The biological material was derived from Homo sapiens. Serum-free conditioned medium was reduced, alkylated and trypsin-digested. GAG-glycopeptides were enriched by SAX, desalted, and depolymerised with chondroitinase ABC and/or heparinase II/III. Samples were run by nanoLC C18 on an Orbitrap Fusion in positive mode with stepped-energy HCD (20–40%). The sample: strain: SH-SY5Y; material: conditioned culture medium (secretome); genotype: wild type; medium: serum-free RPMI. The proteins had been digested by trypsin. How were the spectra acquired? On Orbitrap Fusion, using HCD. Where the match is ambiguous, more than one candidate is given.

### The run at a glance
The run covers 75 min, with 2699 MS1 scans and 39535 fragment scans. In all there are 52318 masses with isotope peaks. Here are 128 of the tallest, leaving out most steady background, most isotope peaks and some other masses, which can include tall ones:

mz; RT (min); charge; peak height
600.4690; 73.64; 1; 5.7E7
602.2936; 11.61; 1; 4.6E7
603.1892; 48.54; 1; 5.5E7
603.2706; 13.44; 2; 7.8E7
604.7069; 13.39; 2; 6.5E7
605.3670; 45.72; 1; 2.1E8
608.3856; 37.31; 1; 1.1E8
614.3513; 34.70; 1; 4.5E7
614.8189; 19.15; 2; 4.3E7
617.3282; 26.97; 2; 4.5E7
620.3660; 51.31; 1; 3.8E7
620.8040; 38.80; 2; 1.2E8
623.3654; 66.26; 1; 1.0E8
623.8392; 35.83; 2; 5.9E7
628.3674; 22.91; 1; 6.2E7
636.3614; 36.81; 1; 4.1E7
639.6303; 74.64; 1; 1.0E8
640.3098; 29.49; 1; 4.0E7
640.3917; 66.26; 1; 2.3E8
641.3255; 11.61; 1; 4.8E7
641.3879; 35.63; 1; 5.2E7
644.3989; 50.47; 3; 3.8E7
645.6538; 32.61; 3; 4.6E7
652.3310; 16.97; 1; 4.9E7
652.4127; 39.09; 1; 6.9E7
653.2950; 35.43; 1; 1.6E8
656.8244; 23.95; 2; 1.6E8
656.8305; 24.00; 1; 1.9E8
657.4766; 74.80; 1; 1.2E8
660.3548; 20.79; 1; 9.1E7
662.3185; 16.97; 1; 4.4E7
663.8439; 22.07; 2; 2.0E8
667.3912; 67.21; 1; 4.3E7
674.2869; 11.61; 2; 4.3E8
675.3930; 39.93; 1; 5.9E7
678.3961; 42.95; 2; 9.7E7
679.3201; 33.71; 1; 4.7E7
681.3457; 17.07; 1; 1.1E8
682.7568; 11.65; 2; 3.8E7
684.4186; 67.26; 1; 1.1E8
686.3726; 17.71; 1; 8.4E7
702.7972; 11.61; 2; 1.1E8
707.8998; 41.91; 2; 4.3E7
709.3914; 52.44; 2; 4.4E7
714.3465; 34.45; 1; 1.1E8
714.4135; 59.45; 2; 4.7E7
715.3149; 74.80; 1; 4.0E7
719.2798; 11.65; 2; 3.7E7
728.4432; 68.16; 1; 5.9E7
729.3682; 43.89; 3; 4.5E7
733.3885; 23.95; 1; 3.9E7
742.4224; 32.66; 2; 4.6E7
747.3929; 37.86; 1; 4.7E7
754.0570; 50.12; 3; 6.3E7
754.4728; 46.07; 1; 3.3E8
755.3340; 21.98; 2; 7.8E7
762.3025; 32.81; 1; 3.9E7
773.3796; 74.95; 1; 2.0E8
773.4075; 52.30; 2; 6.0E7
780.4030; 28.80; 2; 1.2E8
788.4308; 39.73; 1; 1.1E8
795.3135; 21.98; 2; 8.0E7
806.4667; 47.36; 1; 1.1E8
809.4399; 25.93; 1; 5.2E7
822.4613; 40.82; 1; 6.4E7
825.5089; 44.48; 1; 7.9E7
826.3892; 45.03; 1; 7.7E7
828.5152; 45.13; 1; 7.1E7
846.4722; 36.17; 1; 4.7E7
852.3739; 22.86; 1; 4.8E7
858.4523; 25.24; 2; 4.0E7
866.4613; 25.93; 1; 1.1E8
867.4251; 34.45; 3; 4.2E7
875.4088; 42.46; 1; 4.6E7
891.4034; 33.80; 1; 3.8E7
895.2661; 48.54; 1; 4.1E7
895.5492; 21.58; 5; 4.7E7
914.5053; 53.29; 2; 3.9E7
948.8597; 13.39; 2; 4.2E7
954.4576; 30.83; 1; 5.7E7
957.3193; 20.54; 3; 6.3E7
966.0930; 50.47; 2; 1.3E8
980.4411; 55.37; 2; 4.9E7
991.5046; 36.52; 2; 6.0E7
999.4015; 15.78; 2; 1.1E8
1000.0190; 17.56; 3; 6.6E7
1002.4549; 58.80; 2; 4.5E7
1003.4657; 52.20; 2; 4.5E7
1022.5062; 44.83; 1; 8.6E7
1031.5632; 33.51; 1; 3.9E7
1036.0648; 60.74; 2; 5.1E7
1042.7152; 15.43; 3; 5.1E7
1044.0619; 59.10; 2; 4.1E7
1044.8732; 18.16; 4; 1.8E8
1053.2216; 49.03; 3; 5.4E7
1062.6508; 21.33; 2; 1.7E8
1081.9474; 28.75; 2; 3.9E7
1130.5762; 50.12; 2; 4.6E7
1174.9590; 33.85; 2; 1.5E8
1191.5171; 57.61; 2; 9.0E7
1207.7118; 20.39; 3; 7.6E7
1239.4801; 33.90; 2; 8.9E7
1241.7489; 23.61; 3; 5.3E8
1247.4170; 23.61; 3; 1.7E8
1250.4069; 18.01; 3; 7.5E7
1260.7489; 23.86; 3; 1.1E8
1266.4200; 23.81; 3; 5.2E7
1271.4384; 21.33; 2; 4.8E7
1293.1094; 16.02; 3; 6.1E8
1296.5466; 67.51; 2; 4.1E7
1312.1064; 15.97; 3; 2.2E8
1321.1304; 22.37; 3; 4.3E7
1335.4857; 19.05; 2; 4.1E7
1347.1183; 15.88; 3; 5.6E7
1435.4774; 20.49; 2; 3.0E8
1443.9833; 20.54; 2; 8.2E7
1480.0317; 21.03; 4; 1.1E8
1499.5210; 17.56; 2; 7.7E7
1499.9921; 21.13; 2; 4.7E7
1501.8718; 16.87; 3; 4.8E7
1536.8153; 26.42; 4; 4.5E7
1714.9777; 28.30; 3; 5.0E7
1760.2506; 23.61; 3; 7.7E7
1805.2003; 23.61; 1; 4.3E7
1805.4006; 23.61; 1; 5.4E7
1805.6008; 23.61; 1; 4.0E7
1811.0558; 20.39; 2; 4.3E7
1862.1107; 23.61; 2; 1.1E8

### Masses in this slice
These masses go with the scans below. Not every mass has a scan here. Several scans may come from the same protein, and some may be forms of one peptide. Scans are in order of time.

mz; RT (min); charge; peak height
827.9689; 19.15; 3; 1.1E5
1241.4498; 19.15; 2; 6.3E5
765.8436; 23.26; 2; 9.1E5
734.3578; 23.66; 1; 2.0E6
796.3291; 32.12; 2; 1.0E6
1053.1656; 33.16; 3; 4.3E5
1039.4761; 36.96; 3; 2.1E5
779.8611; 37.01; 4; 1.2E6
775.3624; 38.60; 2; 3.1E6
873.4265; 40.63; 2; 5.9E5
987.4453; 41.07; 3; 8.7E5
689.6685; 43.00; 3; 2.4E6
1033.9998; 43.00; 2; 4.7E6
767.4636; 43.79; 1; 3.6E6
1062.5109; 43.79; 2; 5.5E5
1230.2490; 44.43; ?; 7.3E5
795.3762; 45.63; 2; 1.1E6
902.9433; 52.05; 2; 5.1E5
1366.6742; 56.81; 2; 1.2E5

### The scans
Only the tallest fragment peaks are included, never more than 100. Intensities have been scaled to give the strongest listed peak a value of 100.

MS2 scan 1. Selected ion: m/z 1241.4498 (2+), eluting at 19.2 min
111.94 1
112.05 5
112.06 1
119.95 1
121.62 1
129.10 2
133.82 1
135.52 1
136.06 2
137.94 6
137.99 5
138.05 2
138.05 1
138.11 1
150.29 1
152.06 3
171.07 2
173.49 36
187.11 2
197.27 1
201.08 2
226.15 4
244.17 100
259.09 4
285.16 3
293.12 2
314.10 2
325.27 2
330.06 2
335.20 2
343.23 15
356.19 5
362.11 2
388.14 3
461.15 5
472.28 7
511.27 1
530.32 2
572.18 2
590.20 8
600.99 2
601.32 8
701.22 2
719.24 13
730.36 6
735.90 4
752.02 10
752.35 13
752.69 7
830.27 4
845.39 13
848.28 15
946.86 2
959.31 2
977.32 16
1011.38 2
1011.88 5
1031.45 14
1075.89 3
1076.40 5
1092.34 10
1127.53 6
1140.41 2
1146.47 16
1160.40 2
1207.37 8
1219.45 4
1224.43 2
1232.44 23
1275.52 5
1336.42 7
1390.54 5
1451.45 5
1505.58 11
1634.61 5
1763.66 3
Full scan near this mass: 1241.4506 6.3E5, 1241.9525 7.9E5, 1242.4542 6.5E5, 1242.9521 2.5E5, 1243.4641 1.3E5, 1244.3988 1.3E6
Proposed peptide: DSEEEEEEDDEDGEDEEEVPK
Estimated probability: 99%
Protein: Genetic suppressor element 1 (GSE1, Q14687)
Interpreted peaks: [(244.17, "y2 +PK"), (343.23, "y3 +V"), (472.28, "y4 +E"), (601.32, "y5 +E"), (730.36, "y6 +E"), (845.39, "y7 +D"), (1031.45, "y9 +GE"), (1146.47, "y10 +D"), (1275.52, "y11 +E"), (1390.54, "y12 +D"), (1505.58, "y13 +D"), (1634.61, "y14 +E"), (1763.66, "y15 +E"), (946.86, "y16^2+ +E"), (1011.38, "y17^2+ +E"), (1075.89, "y18^2+ +E"), (1140.41, "y19^2+ +E"), (461.15, "b4"), (590.20, "b5 +E"), (719.24, "b6 +E"), (848.28, "b7 +E"), (977.32, "b8 +E"), (1092.34, "b9 +D"), (1207.37, "b10 +D"), (1336.42, "b11 +E"), (1451.45, "b12 +D"), (129.10, "y1-H2O"), (226.15, "y2-H2O"), (314.10, "b3-H2O"), (572.18, "b5-H2O"), (701.22, "b6-H2O"), (830.27, "b7-H2O"), (959.31, "b8-H2O"), (1232.44, "p-H2O^2+"), (259.09, "internal EE"), (388.14, "internal EEE"), (1011.88, "y17^2+ M+1"), (1076.40, "y18^2+ M+1")]

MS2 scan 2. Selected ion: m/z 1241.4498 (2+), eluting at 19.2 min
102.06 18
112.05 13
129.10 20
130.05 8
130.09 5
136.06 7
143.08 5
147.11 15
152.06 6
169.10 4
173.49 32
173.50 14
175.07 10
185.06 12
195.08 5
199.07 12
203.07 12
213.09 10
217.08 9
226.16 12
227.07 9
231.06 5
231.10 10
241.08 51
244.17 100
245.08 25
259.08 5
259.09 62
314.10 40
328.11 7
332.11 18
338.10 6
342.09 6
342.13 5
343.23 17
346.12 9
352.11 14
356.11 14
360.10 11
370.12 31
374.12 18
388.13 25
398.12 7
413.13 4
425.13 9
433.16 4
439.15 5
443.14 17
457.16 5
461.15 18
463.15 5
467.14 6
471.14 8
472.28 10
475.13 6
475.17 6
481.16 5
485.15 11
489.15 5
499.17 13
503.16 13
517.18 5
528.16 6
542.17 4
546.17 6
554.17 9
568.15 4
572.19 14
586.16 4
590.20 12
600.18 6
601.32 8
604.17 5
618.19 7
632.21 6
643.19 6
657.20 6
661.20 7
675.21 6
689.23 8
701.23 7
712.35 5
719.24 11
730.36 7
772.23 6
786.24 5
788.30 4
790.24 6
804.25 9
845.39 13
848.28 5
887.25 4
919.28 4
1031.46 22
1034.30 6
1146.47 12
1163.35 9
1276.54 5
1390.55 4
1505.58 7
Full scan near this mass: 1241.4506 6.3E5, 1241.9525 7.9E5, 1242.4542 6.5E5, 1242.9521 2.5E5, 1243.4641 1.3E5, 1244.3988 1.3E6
The same precursor as scan 1 and at about the same time. Recurring here: scan 1's y4, y5, y6, y7, y9, y10, y12 and y13.
Proposed peptide: DSEEEEEEDDEDGEDEEEVPK
Estimated probability: 99%
Protein: Genetic suppressor element 1 (GSE1, Q14687)
Interpreted peaks: [(147.11, "y1 +K"), (244.17, "y2 +P"), (343.23, "y3 +V"), (472.28, "y4 +E"), (601.32, "y5 +E"), (730.36, "y6 +E"), (845.39, "y7 +D"), (1031.46, "y9 +GE"), (1146.47, "y10 +D"), (1390.55, "y12 +DE"), (1505.58, "y13 +D"), (203.07, "b2 +DS"), (332.11, "b3 +E"), (461.15, "b4 +E"), (590.20, "b5 +E"), (719.24, "b6 +E"), (848.28, "b7 +E"), (129.10, "y1-H2O"), (130.09, "y1-NH3"), (226.16, "y2-H2O"), (712.35, "y6-H2O"), (185.06, "b2-H2O"), (314.10, "b3-H2O"), (443.14, "b4-H2O"), (572.19, "b5-H2O"), (701.23, "b6-H2O"), (175.07, "a2"), (433.16, "a4"), (328.11, "internal SEE-H2O"), (342.09, "internal EDD-H2O"), (346.12, "internal SEE"), (356.11, "internal EED-H2O"), (360.10, "internal EDD"), (370.12, "internal EEE-H2O"), (374.12, "internal EED"), (388.13, "internal EEE"), (475.13, "internal DDED"), (475.17, "internal SEEE"), (489.15, "internal EEDD"), (503.16, "internal EEED"), (517.18, "internal EEEE"), (102.06, "Imm-E")]

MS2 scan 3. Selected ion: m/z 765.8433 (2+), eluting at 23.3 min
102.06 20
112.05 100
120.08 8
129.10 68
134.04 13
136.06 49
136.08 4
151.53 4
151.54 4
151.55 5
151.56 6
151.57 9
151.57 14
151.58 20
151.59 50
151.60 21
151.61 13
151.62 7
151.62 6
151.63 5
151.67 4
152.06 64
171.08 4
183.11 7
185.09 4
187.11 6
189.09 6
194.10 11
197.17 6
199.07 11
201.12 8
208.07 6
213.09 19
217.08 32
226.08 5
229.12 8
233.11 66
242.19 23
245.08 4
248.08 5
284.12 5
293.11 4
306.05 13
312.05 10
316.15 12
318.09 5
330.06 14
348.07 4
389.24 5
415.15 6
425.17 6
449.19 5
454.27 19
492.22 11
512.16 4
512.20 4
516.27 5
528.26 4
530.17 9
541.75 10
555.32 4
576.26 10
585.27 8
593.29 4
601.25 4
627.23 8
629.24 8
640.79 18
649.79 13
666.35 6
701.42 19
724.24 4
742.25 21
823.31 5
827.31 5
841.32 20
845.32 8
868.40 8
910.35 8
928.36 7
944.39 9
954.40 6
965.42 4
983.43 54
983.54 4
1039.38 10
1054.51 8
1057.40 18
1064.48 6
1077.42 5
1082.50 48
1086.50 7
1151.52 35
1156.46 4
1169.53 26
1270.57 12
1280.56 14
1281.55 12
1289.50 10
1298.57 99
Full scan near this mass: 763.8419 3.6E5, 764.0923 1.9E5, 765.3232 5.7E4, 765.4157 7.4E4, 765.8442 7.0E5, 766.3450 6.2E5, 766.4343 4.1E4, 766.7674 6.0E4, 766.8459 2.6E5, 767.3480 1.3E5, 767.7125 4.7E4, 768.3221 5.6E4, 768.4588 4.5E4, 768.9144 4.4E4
Proposed peptide: KIPDPDSDDVSEVD
Estimated probability: 99%
Protein: SWI/SNF-related matrix-associated actin-dependent regulator of chromatin subfamily A member 4 (SMARCA4, P51532)
Interpreted peaks: [(134.04, "y1 +D"), (233.11, "y2 +V"), (449.19, "y4 +SE"), (1077.42, "y10"), (1289.50, "y12 +PD"), (242.19, "b2 +KI"), (454.27, "b4 +PD"), (666.35, "b6 +PD"), (868.40, "b8 +SD"), (983.43, "b9 +D"), (492.22, "b9^2+"), (1082.50, "b10 +V"), (541.75, "b10^2+"), (1169.53, "b11 +S"), (585.27, "b11^2+"), (1298.57, "b12 +E"), (649.79, "b12^2+"), (965.42, "b9-H2O"), (1064.48, "b10-H2O"), (1151.52, "b11-H2O"), (576.26, "b11-H2O^2+"), (1280.56, "b12-H2O"), (1281.55, "b12-NH3"), (640.79, "b12-H2O^2+"), (1054.51, "a10"), (1270.57, "a12"), (316.15, "internal VSE"), (318.09, "internal DSD"), (415.15, "internal DPDS"), (425.17, "internal PDPD"), (512.20, "internal PDPDS"), (530.17, "internal PDSDD"), (627.23, "internal PDPDSD"), (629.24, "internal PDSDDV"), (102.06, "Imm-E")]

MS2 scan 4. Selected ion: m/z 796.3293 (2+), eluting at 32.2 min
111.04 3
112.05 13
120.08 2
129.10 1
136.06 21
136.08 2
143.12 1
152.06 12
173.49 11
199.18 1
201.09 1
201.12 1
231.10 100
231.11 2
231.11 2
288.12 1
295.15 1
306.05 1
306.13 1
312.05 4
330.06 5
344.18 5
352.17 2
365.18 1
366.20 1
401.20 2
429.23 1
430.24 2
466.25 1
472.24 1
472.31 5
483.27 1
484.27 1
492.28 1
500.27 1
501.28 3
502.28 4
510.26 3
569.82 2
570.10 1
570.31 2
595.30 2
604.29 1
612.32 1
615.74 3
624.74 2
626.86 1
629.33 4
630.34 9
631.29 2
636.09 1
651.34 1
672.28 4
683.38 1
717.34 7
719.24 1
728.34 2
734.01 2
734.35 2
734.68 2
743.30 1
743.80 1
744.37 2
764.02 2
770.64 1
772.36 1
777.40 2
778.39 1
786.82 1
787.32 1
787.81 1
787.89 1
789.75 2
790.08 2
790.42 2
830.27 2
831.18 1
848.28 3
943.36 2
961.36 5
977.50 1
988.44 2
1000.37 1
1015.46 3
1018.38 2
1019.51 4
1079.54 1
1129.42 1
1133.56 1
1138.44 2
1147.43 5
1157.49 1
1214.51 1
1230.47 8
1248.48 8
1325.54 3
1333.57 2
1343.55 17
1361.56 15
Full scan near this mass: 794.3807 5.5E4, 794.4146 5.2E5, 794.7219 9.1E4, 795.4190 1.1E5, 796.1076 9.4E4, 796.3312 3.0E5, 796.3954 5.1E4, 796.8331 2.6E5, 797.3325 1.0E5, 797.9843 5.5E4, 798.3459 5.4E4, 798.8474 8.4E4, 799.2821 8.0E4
Proposed peptide: EESEEDELGETLPD
Estimated probability: 99%
Protein: Nestin (NES, P48681)
Interpreted peaks: [(231.10, "y2 +PD"), (344.18, "y3 +L"), (631.29, "y6 +GET"), (744.37, "y7 +L"), (988.44, "y9 +DE"), (1333.57, "y12 +SEE"), (719.24, "b6"), (848.28, "b7 +E"), (961.36, "b8 +L"), (1018.38, "b9 +G"), (1147.43, "b10 +E"), (1248.48, "b11 +T"), (1361.56, "b12 +L"), (830.27, "b7-H2O"), (943.36, "b8-H2O"), (1000.37, "b9-H2O"), (1129.42, "b10-H2O"), (1230.47, "b11-H2O"), (1343.55, "b12-H2O"), (787.32, "p-H2O^2+"), (787.81, "p-NH3^2+"), (288.12, "internal GET"), (401.20, "internal LGET")]

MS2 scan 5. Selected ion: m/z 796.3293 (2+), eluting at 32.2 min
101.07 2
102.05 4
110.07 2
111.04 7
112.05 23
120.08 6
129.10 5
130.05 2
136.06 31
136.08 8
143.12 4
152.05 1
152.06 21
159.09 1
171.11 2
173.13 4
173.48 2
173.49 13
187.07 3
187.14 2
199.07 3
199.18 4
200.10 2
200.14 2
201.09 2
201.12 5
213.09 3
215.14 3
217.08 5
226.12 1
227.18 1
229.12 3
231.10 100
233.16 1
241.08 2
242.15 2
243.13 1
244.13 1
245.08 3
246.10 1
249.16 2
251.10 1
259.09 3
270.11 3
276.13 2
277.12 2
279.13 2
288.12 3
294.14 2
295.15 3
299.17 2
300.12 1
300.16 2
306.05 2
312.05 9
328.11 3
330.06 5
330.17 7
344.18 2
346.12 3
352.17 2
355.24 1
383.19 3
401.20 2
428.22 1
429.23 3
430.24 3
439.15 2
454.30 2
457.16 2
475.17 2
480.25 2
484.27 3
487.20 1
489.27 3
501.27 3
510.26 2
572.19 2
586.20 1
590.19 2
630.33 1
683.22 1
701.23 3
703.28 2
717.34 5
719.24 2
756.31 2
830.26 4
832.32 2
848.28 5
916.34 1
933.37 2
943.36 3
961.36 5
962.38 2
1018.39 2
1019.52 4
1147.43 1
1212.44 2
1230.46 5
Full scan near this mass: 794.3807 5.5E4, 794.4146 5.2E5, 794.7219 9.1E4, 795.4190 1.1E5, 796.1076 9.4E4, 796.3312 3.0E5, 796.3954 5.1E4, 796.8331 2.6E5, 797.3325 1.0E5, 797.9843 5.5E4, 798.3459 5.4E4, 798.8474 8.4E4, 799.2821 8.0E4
Same precursor as scan 4 and at about the same time. Shared peaks include that scan's b6, b7, b8, b9, b10, y2 and y3.
Proposed peptide: EESEEDELGETLPD
Estimated probability: 99%
Protein: Nestin (NES, P48681)
Interpreted peaks: [(231.10, "y2 +PD"), (344.18, "y3 +L"), (259.09, "b2 +EE"), (346.12, "b3 +S"), (475.17, "b4 +E"), (719.24, "b6 +ED"), (848.28, "b7 +E"), (961.36, "b8 +L"), (1018.39, "b9 +G"), (1147.43, "b10 +E"), (213.09, "y2-H2O"), (241.08, "b2-H2O"), (328.11, "b3-H2O"), (457.16, "b4-H2O"), (586.20, "b5-H2O"), (701.23, "b6-H2O"), (830.26, "b7-H2O"), (943.36, "b8-H2O"), (1230.46, "b11-H2O"), (102.05, "a1"), (933.37, "a8"), (270.11, "internal GET-H2O"), (288.12, "internal GET"), (300.16, "internal ELG"), (401.20, "internal LGET"), (487.20, "internal EDEL")]

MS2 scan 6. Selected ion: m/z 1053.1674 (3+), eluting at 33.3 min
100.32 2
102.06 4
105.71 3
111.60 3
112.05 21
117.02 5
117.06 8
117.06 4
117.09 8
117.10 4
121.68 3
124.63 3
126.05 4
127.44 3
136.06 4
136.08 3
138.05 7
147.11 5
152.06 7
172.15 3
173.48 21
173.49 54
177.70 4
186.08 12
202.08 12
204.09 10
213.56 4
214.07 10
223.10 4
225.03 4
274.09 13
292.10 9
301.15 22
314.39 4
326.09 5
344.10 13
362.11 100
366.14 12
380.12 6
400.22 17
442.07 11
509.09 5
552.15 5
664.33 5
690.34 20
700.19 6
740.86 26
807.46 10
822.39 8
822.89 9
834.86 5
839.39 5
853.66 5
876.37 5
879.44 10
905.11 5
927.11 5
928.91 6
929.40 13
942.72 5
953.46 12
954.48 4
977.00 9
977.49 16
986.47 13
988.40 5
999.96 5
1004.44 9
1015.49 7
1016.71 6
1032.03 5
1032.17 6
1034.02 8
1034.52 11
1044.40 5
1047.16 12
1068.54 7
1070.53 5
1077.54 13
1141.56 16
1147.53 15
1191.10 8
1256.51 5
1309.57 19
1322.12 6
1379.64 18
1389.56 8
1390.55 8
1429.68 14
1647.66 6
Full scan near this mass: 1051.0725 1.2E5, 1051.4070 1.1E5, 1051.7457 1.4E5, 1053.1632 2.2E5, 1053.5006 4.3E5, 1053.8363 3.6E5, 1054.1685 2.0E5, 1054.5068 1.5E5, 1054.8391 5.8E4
Proposed peptide: SNVVDDM[Oxidation]VQSNPVLYTPGEEPDHC[Carbamidomethyl]VVIK
Estimated probability: 90%
Protein: Inositol-3-phosphate synthase 1 (ISYNA1, Q9NPH2)
Interpreted peaks: [(147.11, "y1 +K"), (690.34, "y12^2+"), (740.86, "y13^2+ +T"), (822.39, "y14^2+ +Y"), (977.00, "y17^2+ +PVL"), (1034.02, "y18^2+ +N"), (1077.54, "y19^2+ +S"), (1141.56, "y20^2+ +Q"), (1191.10, "y21^2+ +V"), (1322.12, "y23^2+ +DM[Oxidation]"), (202.08, "b2 +SN"), (301.15, "b3 +V"), (400.22, "b4 +V"), (876.37, "b8"), (1004.44, "b9 +Q"), (1068.54, "y19-H2O^2+"), (1047.16, "p-H2O^3+"), (102.06, "Imm-E"), (136.08, "Imm-Y"), (822.89, "y14^2+ M+1"), (977.49, "y17^2+ M+1"), (1034.52, "y18^2+ M+1")]

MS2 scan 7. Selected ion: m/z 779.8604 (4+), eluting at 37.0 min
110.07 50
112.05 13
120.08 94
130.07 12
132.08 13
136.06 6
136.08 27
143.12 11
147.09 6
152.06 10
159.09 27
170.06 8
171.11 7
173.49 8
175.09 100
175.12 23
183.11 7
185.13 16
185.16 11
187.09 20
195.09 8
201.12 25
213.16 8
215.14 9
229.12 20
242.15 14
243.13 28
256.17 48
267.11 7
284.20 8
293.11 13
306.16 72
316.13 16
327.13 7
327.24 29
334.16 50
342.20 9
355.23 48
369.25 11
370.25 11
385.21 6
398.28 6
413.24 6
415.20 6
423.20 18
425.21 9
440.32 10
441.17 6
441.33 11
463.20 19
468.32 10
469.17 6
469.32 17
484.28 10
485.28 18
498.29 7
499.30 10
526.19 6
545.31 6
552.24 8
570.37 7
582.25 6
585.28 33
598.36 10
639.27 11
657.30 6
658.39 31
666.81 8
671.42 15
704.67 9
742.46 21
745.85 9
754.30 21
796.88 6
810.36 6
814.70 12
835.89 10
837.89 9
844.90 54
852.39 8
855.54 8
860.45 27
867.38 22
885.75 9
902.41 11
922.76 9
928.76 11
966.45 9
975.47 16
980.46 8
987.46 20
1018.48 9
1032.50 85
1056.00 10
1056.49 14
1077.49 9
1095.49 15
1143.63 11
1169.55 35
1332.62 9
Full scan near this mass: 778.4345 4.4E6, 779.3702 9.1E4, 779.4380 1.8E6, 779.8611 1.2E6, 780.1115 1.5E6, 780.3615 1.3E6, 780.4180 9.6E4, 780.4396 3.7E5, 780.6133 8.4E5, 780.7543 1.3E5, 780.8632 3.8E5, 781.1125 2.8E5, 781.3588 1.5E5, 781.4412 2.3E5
Proposed peptide: FWEVISDEHGIDPTGTYHGDSDLQLER
Estimated probability: 99%
Protein: Tubulin beta-4B chain (TUBB4B, P68371) (or a close relative)
Interpreted peaks: [(175.12, "y1 +R"), (545.31, "y4 +QLE"), (658.39, "y5 +L"), (860.45, "y7 +SD"), (975.47, "y8 +D"), (1032.50, "y9 +G"), (1169.55, "y10 +H"), (585.28, "y10^2+"), (1332.62, "y11 +Y"), (666.81, "y11^2+"), (745.85, "y13^2+ +GT"), (844.90, "y15^2+ +PT"), (902.41, "y16^2+ +D"), (987.46, "y18^2+ +GI"), (1056.00, "y19^2+ +H"), (814.70, "y22^3+ +SDE"), (852.39, "y23^3+ +I"), (334.16, "b2 +FW"), (463.20, "b3 +E"), (835.89, "y15-H2O^2+"), (306.16, "a2"), (143.12, "internal GI-CO"), (171.11, "internal GI"), (183.11, "internal IS-H2O"), (185.16, "internal VI-CO"), (195.09, "internal HG"), (201.12, "internal IS"), (213.16, "internal VI"), (215.14, "internal LE-CO"), (229.12, "internal EV"), (242.15, "internal LQ"), (243.13, "internal LE"), (267.11, "internal EH"), (316.13, "internal WE"), (342.20, "internal EVI"), (355.23, "internal LQL"), (415.20, "internal WEV"), (423.20, "internal HGID"), (469.17, "internal SDEH"), (484.28, "internal LQLE"), (657.30, "internal PTGTYH"), (110.07, "Imm-H"), (120.08, "Imm-F"), (136.08, "Imm-Y"), (159.09, "Imm-W"), (1056.49, "y19^2+ M+1")]

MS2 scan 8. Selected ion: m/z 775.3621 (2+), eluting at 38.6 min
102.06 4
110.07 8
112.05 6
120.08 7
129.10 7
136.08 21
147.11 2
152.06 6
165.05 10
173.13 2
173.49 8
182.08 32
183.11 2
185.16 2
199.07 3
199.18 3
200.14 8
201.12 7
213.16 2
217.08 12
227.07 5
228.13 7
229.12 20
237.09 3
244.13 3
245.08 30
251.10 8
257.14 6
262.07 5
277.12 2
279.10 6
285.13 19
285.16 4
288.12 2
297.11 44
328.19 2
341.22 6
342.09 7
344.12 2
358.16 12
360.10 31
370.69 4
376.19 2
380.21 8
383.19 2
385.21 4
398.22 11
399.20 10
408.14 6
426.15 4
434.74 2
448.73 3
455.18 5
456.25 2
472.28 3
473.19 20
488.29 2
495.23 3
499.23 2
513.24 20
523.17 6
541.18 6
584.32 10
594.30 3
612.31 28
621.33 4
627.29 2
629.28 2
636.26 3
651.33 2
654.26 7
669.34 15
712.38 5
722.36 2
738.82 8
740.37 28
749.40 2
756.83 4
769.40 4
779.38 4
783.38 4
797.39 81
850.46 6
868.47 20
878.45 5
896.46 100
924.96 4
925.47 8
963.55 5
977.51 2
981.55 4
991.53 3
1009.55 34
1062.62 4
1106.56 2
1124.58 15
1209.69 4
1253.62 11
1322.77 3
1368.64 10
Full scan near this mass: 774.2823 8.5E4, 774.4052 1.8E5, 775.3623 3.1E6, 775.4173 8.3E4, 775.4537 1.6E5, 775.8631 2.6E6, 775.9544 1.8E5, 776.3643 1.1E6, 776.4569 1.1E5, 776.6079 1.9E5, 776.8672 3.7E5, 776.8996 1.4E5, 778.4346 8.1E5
Proposed peptide: HFIDVGAGVIDEDY
Estimated probability: 99%
Protein: Deoxyuridine 5'-triphosphate nucleotidohydrolase, mitochondrial (DUT, P33316)
Interpreted peaks: [(182.08, "y1 +Y"), (297.11, "y2 +D"), (426.15, "y3 +E"), (541.18, "y4 +D"), (654.26, "y5 +I"), (285.13, "b2 +HF"), (398.22, "b3 +I"), (513.24, "b4 +D"), (612.31, "b5 +V"), (669.34, "b6 +G"), (740.37, "b7 +A"), (370.69, "b7^2+"), (797.39, "b8 +G"), (399.20, "b8^2+"), (896.46, "b9 +V"), (448.73, "b9^2+"), (1009.55, "b10 +I"), (1124.58, "b11 +D"), (1253.62, "b12 +E"), (1368.64, "b13 +D"), (279.10, "y2-H2O"), (408.14, "y3-H2O"), (523.17, "y4-H2O"), (636.26, "y5-H2O"), (380.21, "b3-H2O"), (495.23, "b4-H2O"), (594.30, "b5-H2O"), (651.33, "b6-H2O"), (722.36, "b7-H2O"), (779.38, "b8-H2O"), (878.45, "b9-H2O"), (991.53, "b10-H2O"), (1106.56, "b11-H2O"), (257.14, "a2"), (584.32, "a5"), (712.38, "a7"), (769.40, "a8"), (868.47, "a9"), (981.55, "a10"), (185.16, "internal VI-CO"), (201.12, "internal ID-CO"), (213.16, "internal VI"), (217.08, "internal DE-CO"), (227.07, "internal DE-H2O"), (228.13, "internal VGA"), (229.12, "internal ID"), (245.08, "internal DE"), (285.16, "internal VGAG"), (328.19, "internal IDV"), (341.22, "internal AGVI"), (342.09, "internal DED-H2O"), (358.16, "internal IDE"), (360.10, "internal DED"), (376.19, "internal FID"), (385.21, "internal IDVG"), (473.19, "internal IDED"), (102.06, "Imm-E"), (110.07, "Imm-H"), (120.08, "Imm-F"), (136.08, "Imm-Y")]

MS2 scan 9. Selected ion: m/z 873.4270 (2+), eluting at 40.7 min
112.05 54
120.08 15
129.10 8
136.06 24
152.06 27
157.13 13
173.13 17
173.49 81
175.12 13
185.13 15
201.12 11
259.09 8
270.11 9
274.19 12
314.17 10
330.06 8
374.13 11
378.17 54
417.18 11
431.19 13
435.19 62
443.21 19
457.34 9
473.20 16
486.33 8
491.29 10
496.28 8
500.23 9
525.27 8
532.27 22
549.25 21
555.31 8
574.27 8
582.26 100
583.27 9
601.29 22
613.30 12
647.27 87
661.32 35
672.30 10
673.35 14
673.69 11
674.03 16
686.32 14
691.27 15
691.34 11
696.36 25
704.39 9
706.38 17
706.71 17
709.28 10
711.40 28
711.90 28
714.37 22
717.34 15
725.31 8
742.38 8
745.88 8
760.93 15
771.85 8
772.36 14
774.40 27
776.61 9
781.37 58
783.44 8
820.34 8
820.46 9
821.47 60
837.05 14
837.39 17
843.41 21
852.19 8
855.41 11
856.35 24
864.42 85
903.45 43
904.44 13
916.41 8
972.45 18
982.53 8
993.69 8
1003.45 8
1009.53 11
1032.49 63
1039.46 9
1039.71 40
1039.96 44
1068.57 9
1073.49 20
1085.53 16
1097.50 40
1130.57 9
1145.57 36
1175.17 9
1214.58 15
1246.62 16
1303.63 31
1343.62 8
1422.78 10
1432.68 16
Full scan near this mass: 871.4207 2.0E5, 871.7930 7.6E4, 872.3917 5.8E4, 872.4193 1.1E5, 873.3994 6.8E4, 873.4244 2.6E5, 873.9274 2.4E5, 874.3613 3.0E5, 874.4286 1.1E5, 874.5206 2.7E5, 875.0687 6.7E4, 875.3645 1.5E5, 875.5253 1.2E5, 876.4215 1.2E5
Proposed peptide: AIEEGTLEEIEEEVR
Estimated probability: 99%
Protein: SWI/SNF-related matrix-associated actin-dependent regulator of chromatin subfamily A member 4 (SMARCA4, P51532)
Interpreted peaks: [(175.12, "y1 +R"), (274.19, "y2 +V"), (532.27, "y4 +EE"), (661.32, "y5 +E"), (774.40, "y6 +I"), (903.45, "y7 +E"), (1032.49, "y8 +E"), (1145.57, "y9 +L"), (1246.62, "y10 +T"), (1303.63, "y11 +G"), (1432.68, "y12 +E"), (781.37, "y13^2+ +E"), (185.13, "b2 +AI"), (314.17, "b3 +E"), (443.21, "b4 +E"), (500.23, "b5 +G"), (601.29, "b6 +T"), (714.37, "b7 +L"), (843.41, "b8 +E"), (972.45, "b9 +E"), (1085.53, "b10 +I"), (1214.58, "b11 +E"), (1343.62, "b12 +E"), (772.36, "y13-H2O^2+"), (583.27, "b6-H2O"), (696.36, "b7-H2O"), (157.13, "a2"), (864.42, "p-H2O^2+")]

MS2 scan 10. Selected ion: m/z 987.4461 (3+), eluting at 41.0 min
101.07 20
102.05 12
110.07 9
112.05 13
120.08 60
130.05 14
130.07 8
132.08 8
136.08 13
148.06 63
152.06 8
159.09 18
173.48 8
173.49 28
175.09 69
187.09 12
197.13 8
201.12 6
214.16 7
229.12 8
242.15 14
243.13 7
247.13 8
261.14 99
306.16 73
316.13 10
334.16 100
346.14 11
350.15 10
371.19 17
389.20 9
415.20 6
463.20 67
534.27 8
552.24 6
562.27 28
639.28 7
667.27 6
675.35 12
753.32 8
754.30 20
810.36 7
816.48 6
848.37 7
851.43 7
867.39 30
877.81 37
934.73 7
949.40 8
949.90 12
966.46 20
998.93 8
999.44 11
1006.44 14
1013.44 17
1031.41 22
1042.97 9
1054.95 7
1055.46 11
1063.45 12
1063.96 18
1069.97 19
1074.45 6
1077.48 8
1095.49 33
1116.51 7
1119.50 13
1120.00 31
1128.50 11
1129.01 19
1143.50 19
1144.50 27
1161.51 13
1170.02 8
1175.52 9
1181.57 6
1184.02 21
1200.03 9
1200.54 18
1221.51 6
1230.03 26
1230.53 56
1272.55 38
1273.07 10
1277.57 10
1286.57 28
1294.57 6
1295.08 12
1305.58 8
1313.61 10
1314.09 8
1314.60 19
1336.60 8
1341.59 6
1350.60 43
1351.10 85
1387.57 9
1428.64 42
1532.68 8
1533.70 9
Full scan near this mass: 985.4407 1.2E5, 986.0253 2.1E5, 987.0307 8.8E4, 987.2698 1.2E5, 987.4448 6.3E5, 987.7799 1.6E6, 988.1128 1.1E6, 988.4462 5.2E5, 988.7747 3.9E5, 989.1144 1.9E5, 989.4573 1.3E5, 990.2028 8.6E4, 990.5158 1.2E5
Compared with scan 7, the neutral mass is about 156.10 Da lighter. The peaks in common include scan 7's b2 and b3. Shifted by that mass: scan 7's y4 to 389.20 (y3 here).
Proposed peptide: FWEVISDEHGIDPTGTYHGDSDLQLE
Estimated probability: 99%
Protein: Tubulin beta-4B chain (TUBB4B, P68371) (or a close relative)
Interpreted peaks: [(148.06, "y1 +E"), (261.14, "y2 +L"), (389.20, "y3 +Q"), (1277.57, "y11"), (639.28, "y11^2+"), (1532.68, "y14 +PTG"), (1200.03, "y22^2+"), (1314.09, "y24^2+ +EV"), (334.16, "b2 +FW"), (463.20, "b3 +E"), (562.27, "b4 +V"), (675.35, "b5 +I"), (1006.44, "b8 +SDE"), (1143.50, "b9 +H"), (1200.54, "b10 +G"), (1313.61, "b11 +I"), (1428.64, "b12 +D"), (1042.97, "b18^2+"), (1129.01, "b20^2+ +GD"), (1230.03, "b22^2+ +SD"), (1286.57, "b23^2+ +L"), (1350.60, "b24^2+ +Q"), (130.05, "y1-H2O"), (243.13, "y2-H2O"), (371.19, "y3-H2O"), (1305.58, "y24-NH3^2+"), (1120.00, "b20-H2O^2+"), (1341.59, "b24-H2O^2+"), (306.16, "a2"), (534.27, "a4"), (201.12, "internal IS"), (214.16, "internal LQ-CO"), (229.12, "internal EV"), (242.15, "internal LQ"), (316.13, "internal WE"), (415.20, "internal WEV"), (101.07, "Imm-Q"), (102.05, "Imm-E"), (110.07, "Imm-H"), (120.08, "Imm-F"), (136.08, "Imm-Y"), (159.09, "Imm-W"), (1144.50, "b9 M+1"), (1230.53, "b22^2+ M+1"), (1314.60, "y24^2+ M+1"), (1351.10, "b24^2+ M+1")]

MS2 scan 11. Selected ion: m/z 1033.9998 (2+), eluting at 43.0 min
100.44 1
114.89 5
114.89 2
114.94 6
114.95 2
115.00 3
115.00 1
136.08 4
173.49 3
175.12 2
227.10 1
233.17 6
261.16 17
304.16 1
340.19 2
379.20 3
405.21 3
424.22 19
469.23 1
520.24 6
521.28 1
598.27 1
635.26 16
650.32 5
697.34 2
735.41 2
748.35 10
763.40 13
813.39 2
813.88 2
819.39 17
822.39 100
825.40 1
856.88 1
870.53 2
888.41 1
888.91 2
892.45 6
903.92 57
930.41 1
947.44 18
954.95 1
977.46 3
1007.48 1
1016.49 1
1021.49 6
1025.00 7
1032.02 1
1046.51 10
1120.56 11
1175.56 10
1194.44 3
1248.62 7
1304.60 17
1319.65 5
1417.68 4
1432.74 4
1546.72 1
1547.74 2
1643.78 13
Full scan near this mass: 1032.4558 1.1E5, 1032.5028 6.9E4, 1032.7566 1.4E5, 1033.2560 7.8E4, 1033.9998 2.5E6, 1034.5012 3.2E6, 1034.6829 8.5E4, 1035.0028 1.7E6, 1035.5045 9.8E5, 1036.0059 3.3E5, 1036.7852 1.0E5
Proposed peptide: IFYPEIEEVQALDDTER
Estimated probability: 99%
Protein: Deoxyuridine 5'-triphosphate nucleotidohydrolase, mitochondrial (DUT, P33316)
Interpreted peaks: [(175.12, "y1 +R"), (304.16, "y2 +E"), (405.21, "y3 +T"), (520.24, "y4 +D"), (635.26, "y5 +D"), (748.35, "y6 +L"), (819.39, "y7 +A"), (947.44, "y8 +Q"), (1046.51, "y9 +V"), (1175.56, "y10 +E"), (1304.60, "y11 +E"), (1417.68, "y12 +I"), (1546.72, "y13 +E"), (1643.78, "y14 +P"), (822.39, "y14^2+"), (903.92, "y15^2+ +Y"), (977.46, "y16^2+ +F"), (261.16, "b2 +IF"), (424.22, "b3 +Y"), (521.28, "b4 +P"), (650.32, "b5 +E"), (763.40, "b6 +I"), (892.45, "b7 +E"), (1021.49, "b8 +E"), (1120.56, "b9 +V"), (1248.62, "b10 +Q"), (1319.65, "b11 +A"), (1432.74, "b12 +L"), (930.41, "y8-NH3"), (813.39, "y14-H2O^2+"), (813.88, "y14-NH3^2+"), (233.17, "a2"), (735.41, "a6"), (1025.00, "p-H2O^2+"), (227.10, "internal PE"), (340.19, "internal PEI"), (469.23, "internal PEIE"), (598.27, "internal PEIEE"), (697.34, "internal PEIEEV"), (136.08, "Imm-Y")]

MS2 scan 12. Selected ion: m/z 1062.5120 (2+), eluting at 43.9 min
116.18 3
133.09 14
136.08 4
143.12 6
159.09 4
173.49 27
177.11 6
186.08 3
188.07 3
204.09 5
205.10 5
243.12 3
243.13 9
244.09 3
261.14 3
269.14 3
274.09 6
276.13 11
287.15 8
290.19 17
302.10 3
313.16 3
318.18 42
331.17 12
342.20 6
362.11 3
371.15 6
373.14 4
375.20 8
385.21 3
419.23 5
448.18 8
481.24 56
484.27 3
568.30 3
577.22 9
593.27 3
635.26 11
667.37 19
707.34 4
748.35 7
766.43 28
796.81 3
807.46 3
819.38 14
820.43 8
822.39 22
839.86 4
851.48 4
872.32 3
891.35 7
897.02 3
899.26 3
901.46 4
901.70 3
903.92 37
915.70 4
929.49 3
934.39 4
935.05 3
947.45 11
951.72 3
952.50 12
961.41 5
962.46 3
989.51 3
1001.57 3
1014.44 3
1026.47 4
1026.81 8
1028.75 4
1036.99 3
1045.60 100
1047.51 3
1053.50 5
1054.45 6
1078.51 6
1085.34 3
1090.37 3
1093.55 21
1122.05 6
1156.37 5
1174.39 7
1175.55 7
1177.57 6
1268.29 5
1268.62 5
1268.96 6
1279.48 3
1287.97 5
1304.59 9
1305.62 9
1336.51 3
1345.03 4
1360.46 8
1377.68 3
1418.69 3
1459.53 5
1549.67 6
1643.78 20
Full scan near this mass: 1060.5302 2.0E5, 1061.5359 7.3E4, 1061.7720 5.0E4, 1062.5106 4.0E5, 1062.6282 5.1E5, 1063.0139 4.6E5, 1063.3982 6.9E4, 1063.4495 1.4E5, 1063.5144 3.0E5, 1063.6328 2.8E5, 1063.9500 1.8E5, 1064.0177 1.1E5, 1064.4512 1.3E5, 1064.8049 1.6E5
Relative to scan 11, this peptide measures about 57.02 Da heavier. Shared peaks include scan 11's y6, y7, y8, y10, y11, y14, y14^2+ and y15^2+. Moved by the same mass: scan 11's b2 to 318.18, b3 to 481.24, b5 to 707.34, b6 to 820.43, b8 to 1078.51.
Proposed peptide: [Carbamidomethyl]-IFYPEIEEVQALDDTER
Estimated probability: 75%
Protein: Deoxyuridine 5'-triphosphate nucleotidohydrolase, mitochondrial (DUT, P33316), if the peptide is right
Interpreted peaks: [(635.26, "y5"), (748.35, "y6 +L"), (819.38, "y7 +A"), (947.45, "y8 +Q"), (1175.55, "y10 +EV"), (1304.59, "y11 +E"), (1643.78, "y14 +PEI"), (822.39, "y14^2+"), (903.92, "y15^2+ +Y"), (318.18, "b2 +[Carbamidomethyl]-IF"), (481.24, "b3 +Y"), (707.34, "b5 +PE"), (820.43, "b6 +I"), (1078.51, "b8 +EE"), (1177.57, "b9 +V"), (1305.62, "b10 +Q"), (143.12, "a1"), (290.19, "a2"), (1053.50, "p-H2O^2+"), (136.08, "Imm-Y")]

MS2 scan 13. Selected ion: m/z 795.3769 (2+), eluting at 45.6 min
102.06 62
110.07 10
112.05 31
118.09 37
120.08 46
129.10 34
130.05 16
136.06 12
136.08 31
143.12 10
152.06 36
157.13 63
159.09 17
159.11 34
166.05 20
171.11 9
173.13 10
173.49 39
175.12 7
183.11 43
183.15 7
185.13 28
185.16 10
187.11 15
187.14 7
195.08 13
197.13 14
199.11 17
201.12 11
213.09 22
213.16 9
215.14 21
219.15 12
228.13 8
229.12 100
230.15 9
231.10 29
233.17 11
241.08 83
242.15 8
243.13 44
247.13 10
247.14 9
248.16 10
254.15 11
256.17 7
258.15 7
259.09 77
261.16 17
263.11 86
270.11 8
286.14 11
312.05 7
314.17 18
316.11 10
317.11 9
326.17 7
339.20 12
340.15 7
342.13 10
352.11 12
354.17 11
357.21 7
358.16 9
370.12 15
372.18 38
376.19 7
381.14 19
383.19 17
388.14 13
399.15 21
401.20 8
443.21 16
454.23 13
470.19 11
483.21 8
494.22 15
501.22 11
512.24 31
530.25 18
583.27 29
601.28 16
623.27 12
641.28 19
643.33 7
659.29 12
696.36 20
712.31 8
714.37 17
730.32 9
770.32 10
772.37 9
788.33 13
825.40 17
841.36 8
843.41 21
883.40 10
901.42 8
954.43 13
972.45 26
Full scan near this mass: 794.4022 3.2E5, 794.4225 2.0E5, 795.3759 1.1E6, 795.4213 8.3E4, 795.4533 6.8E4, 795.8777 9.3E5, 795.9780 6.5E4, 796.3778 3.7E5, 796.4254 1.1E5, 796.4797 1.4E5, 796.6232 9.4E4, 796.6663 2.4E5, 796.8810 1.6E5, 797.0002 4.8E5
Relative to scan 9, the neutral mass is about 156.10 Da lighter. The peaks in common include scan 9's b2, b3, b4, b6, b7, b8 and b9. Moved by the same mass: that scan's y2 to 118.09 (y1 here).
Proposed peptide: AIEEGTLEEIEEEV
Estimated probability: 99%
Protein: SWI/SNF-related matrix-associated actin-dependent regulator of chromatin subfamily A member 4 (SMARCA4, P51532)
Interpreted peaks: [(118.09, "y1 +V"), (247.13, "y2 +E"), (185.13, "b2 +AI"), (314.17, "b3 +E"), (443.21, "b4 +E"), (601.28, "b6 +GT"), (714.37, "b7 +L"), (843.41, "b8 +E"), (972.45, "b9 +E"), (229.12, "y2-H2O"), (358.16, "y3-H2O"), (583.27, "b6-H2O"), (696.36, "b7-H2O"), (825.40, "b8-H2O"), (954.43, "b9-H2O"), (157.13, "a2"), (316.11, "internal EEG"), (354.17, "internal IEE-H2O"), (370.12, "internal EEE-H2O"), (372.18, "internal IEE"), (388.14, "internal EEE"), (401.20, "internal EGTL"), (501.22, "internal EEIE"), (102.06, "Imm-E")]

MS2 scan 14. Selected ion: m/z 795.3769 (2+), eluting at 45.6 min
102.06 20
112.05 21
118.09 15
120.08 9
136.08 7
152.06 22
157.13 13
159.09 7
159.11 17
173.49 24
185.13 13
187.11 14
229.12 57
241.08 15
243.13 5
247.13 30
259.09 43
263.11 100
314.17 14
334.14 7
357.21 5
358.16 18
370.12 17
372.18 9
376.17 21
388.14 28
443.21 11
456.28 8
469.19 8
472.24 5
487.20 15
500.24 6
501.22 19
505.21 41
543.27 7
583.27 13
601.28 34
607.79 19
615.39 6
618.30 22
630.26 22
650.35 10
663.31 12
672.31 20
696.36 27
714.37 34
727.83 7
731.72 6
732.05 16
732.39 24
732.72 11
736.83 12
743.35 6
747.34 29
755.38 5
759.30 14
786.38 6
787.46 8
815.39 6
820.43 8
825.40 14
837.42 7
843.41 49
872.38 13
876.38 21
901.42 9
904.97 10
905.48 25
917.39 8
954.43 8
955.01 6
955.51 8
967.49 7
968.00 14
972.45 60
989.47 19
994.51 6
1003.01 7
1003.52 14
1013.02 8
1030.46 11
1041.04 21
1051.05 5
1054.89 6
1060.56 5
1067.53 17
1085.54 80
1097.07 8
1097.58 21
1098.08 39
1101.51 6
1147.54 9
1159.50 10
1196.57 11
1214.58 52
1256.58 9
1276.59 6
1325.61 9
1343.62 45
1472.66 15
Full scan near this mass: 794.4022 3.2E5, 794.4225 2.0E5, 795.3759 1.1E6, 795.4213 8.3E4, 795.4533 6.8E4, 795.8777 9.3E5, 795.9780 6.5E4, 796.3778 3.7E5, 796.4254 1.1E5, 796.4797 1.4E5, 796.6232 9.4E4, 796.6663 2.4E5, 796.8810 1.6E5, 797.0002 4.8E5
Same precursor as scan 13 and at about the same time. The peaks in common include that scan's b3, b4, b6, b7, b8, b9, y1 and y2.
Proposed peptide: AIEEGTLEEIEEEV
Estimated probability: 99%
Protein: SWI/SNF-related matrix-associated actin-dependent regulator of chromatin subfamily A member 4 (SMARCA4, P51532)
Interpreted peaks: [(118.09, "y1 +V"), (247.13, "y2 +E"), (376.17, "y3 +E"), (505.21, "y4 +E"), (618.30, "y5 +I"), (747.34, "y6 +E"), (876.38, "y7 +E"), (989.47, "y8 +L"), (1147.54, "y10 +GT"), (1276.59, "y11 +E"), (185.13, "b2 +AI"), (314.17, "b3 +E"), (443.21, "b4 +E"), (500.24, "b5 +G"), (601.28, "b6 +T"), (714.37, "b7 +L"), (843.41, "b8 +E"), (972.45, "b9 +E"), (1085.54, "b10 +I"), (1214.58, "b11 +E"), (1343.62, "b12 +E"), (1472.66, "b13 +E"), (229.12, "y2-H2O"), (358.16, "y3-H2O"), (487.20, "y4-H2O"), (583.27, "b6-H2O"), (696.36, "b7-H2O"), (825.40, "b8-H2O"), (1067.53, "b10-H2O"), (1196.57, "b11-H2O"), (1325.61, "b12-H2O"), (157.13, "a2"), (472.24, "a5"), (241.08, "internal EE-H2O"), (243.13, "internal IE"), (259.09, "internal EE"), (370.12, "internal EEE-H2O"), (372.18, "internal IEE"), (388.14, "internal EEE"), (501.22, "internal EEIE"), (102.06, "Imm-E")]

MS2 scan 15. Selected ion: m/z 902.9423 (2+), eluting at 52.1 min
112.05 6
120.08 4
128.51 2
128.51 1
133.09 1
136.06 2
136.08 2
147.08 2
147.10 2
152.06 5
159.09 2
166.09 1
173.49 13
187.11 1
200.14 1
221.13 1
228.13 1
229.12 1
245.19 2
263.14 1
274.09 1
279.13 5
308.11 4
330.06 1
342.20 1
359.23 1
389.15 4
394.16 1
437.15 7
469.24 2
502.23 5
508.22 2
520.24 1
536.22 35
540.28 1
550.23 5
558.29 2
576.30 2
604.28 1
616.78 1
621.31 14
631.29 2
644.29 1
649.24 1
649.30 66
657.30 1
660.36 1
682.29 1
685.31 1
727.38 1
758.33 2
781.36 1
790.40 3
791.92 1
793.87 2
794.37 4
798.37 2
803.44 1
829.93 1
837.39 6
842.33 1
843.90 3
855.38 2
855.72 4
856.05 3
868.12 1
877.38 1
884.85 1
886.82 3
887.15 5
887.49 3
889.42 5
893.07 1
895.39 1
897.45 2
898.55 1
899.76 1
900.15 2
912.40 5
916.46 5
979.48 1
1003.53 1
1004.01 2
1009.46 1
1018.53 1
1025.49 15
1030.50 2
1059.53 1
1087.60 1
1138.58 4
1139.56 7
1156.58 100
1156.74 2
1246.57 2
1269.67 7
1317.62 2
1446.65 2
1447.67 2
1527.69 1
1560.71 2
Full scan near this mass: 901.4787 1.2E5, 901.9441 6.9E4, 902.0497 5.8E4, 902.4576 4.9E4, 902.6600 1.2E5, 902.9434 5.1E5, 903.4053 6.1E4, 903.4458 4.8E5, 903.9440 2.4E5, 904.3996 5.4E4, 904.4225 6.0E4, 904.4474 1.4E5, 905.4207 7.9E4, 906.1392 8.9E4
Proposed peptide: FC[Carbamidomethyl]EVIPGLNDTAENLL
Estimated probability: 99%
Protein: Inositol-3-phosphate synthase 1 (ISYNA1, Q9NPH2)
Interpreted peaks: [(245.19, "y2 +LL"), (359.23, "y3 +N"), (660.36, "y6 +TAE"), (889.42, "y8 +ND"), (1059.53, "y10 +GL"), (1156.58, "y11 +P"), (1269.67, "y12 +I"), (308.11, "b2 +FC[Carbamidomethyl]"), (437.15, "b3 +E"), (536.22, "b4 +V"), (649.30, "b5 +I"), (916.46, "b8 +PGL"), (1030.50, "b9 +N"), (1246.57, "b11 +DT"), (1317.62, "b12 +A"), (1446.65, "b13 +E"), (1560.71, "b14 +N"), (342.20, "y3-NH3"), (1138.58, "y11-H2O"), (1139.56, "y11-NH3"), (631.29, "b5-H2O"), (508.22, "a4"), (621.31, "a5"), (200.14, "internal LN-CO"), (228.13, "internal LN"), (229.12, "internal EV"), (389.15, "internal C[Carbamidomethyl]EV"), (502.23, "internal C[Carbamidomethyl]EVI"), (120.08, "Imm-F")]

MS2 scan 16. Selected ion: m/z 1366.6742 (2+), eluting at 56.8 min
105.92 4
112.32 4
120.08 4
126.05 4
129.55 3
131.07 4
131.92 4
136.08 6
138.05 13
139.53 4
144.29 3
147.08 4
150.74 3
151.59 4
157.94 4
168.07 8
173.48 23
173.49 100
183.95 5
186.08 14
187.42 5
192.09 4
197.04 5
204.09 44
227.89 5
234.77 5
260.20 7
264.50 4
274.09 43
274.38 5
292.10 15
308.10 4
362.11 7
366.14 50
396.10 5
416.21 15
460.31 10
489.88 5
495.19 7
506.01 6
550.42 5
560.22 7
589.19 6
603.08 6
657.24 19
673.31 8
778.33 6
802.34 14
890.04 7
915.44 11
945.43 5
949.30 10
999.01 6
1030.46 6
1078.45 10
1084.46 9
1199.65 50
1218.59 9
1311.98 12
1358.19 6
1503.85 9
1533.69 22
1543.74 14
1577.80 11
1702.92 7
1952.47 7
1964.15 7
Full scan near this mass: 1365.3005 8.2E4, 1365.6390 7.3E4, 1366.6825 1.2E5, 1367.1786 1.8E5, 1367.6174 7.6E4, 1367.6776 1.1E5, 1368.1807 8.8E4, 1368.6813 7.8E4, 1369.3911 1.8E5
Proposed peptide: DTDEVIELDFDQLPEGDEVISILK
Estimated probability: 90%
Protein: RNA polymerase-associated protein CTR9 homolog (CTR9, Q6PD62)
Interpreted peaks: [(260.20, "y2 +LK"), (460.31, "y4 +SI"), (1199.65, "y11"), (560.22, "b5"), (673.31, "b6 +I"), (802.34, "b7 +E"), (915.44, "b8 +L"), (1030.46, "b9 +D"), (1533.69, "b13"), (120.08, "Imm-F")]

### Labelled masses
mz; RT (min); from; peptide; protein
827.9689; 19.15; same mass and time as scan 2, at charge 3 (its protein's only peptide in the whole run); DSEEEEEEDDEDGEDEEEVPK; GSE1 (rests on one peptide)
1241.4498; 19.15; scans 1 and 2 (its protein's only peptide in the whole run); DSEEEEEEDDEDGEDEEEVPK; GSE1 (rests on one peptide)
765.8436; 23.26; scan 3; KIPDPDSDDVSEVD; SMARCA4
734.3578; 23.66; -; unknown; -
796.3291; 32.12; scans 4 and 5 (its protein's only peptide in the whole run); EESEEDELGETLPD; NES (rests on one peptide)
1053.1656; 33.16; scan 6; SNVVDDM[Oxidation]VQSNPVLYTPGEEPDHC[Carbamidomethyl]VVIK; ISYNA1
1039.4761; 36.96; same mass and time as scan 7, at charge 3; FWEVISDEHGIDPTGTYHGDSDLQLER; TUBB4B (or a close relative)
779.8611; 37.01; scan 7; FWEVISDEHGIDPTGTYHGDSDLQLER; TUBB4B (or a close relative)
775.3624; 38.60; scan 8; HFIDVGAGVIDEDY; DUT
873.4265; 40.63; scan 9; AIEEGTLEEIEEEVR; SMARCA4
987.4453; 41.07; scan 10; FWEVISDEHGIDPTGTYHGDSDLQLE; TUBB4B (or a close relative)
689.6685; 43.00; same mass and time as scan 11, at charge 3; IFYPEIEEVQALDDTER; DUT
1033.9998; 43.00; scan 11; IFYPEIEEVQALDDTER; DUT
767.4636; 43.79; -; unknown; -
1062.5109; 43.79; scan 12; [Carbamidomethyl]-IFYPEIEEVQALDDTER (uncertain); DUT, if the peptide is right
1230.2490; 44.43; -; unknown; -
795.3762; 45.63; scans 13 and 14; AIEEGTLEEIEEEV; SMARCA4
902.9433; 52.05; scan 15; FC[Carbamidomethyl]EVIPGLNDTAENLL; ISYNA1
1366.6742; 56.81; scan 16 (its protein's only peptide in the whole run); DTDEVIELDFDQLPEGDEVISILK; CTR9 (rests on one peptide)

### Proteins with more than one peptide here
- Scans 3, 9, 13 and 14: 3 peptides of SWI/SNF-related matrix-associated actin-dependent regulator of chromatin subfamily A member 4 (SMARCA4, P51532). These scans cover residues 689-702 and 1391-1405 of its 1647 residues.
- Scans 6 and 15: 2 peptides of Inositol-3-phosphate synthase 1 (ISYNA1, Q9NPH2). These scans cover residues 234-249 and 357-384 of its 558 residues.
- Scans 7 and 10: 2 peptides of Tubulin beta-4B chain (TUBB4B, P68371). These scans cover residues 20-46 of its 445 residues. Each could also come from a close relative.
- Scans 8 and 11: 2 peptides of Deoxyuridine 5'-triphosphate nucleotidohydrolase, mitochondrial (DUT, P33316). These scans cover residues 180-193 and 225-241 of its 252 residues. Scan 12 may belong here too.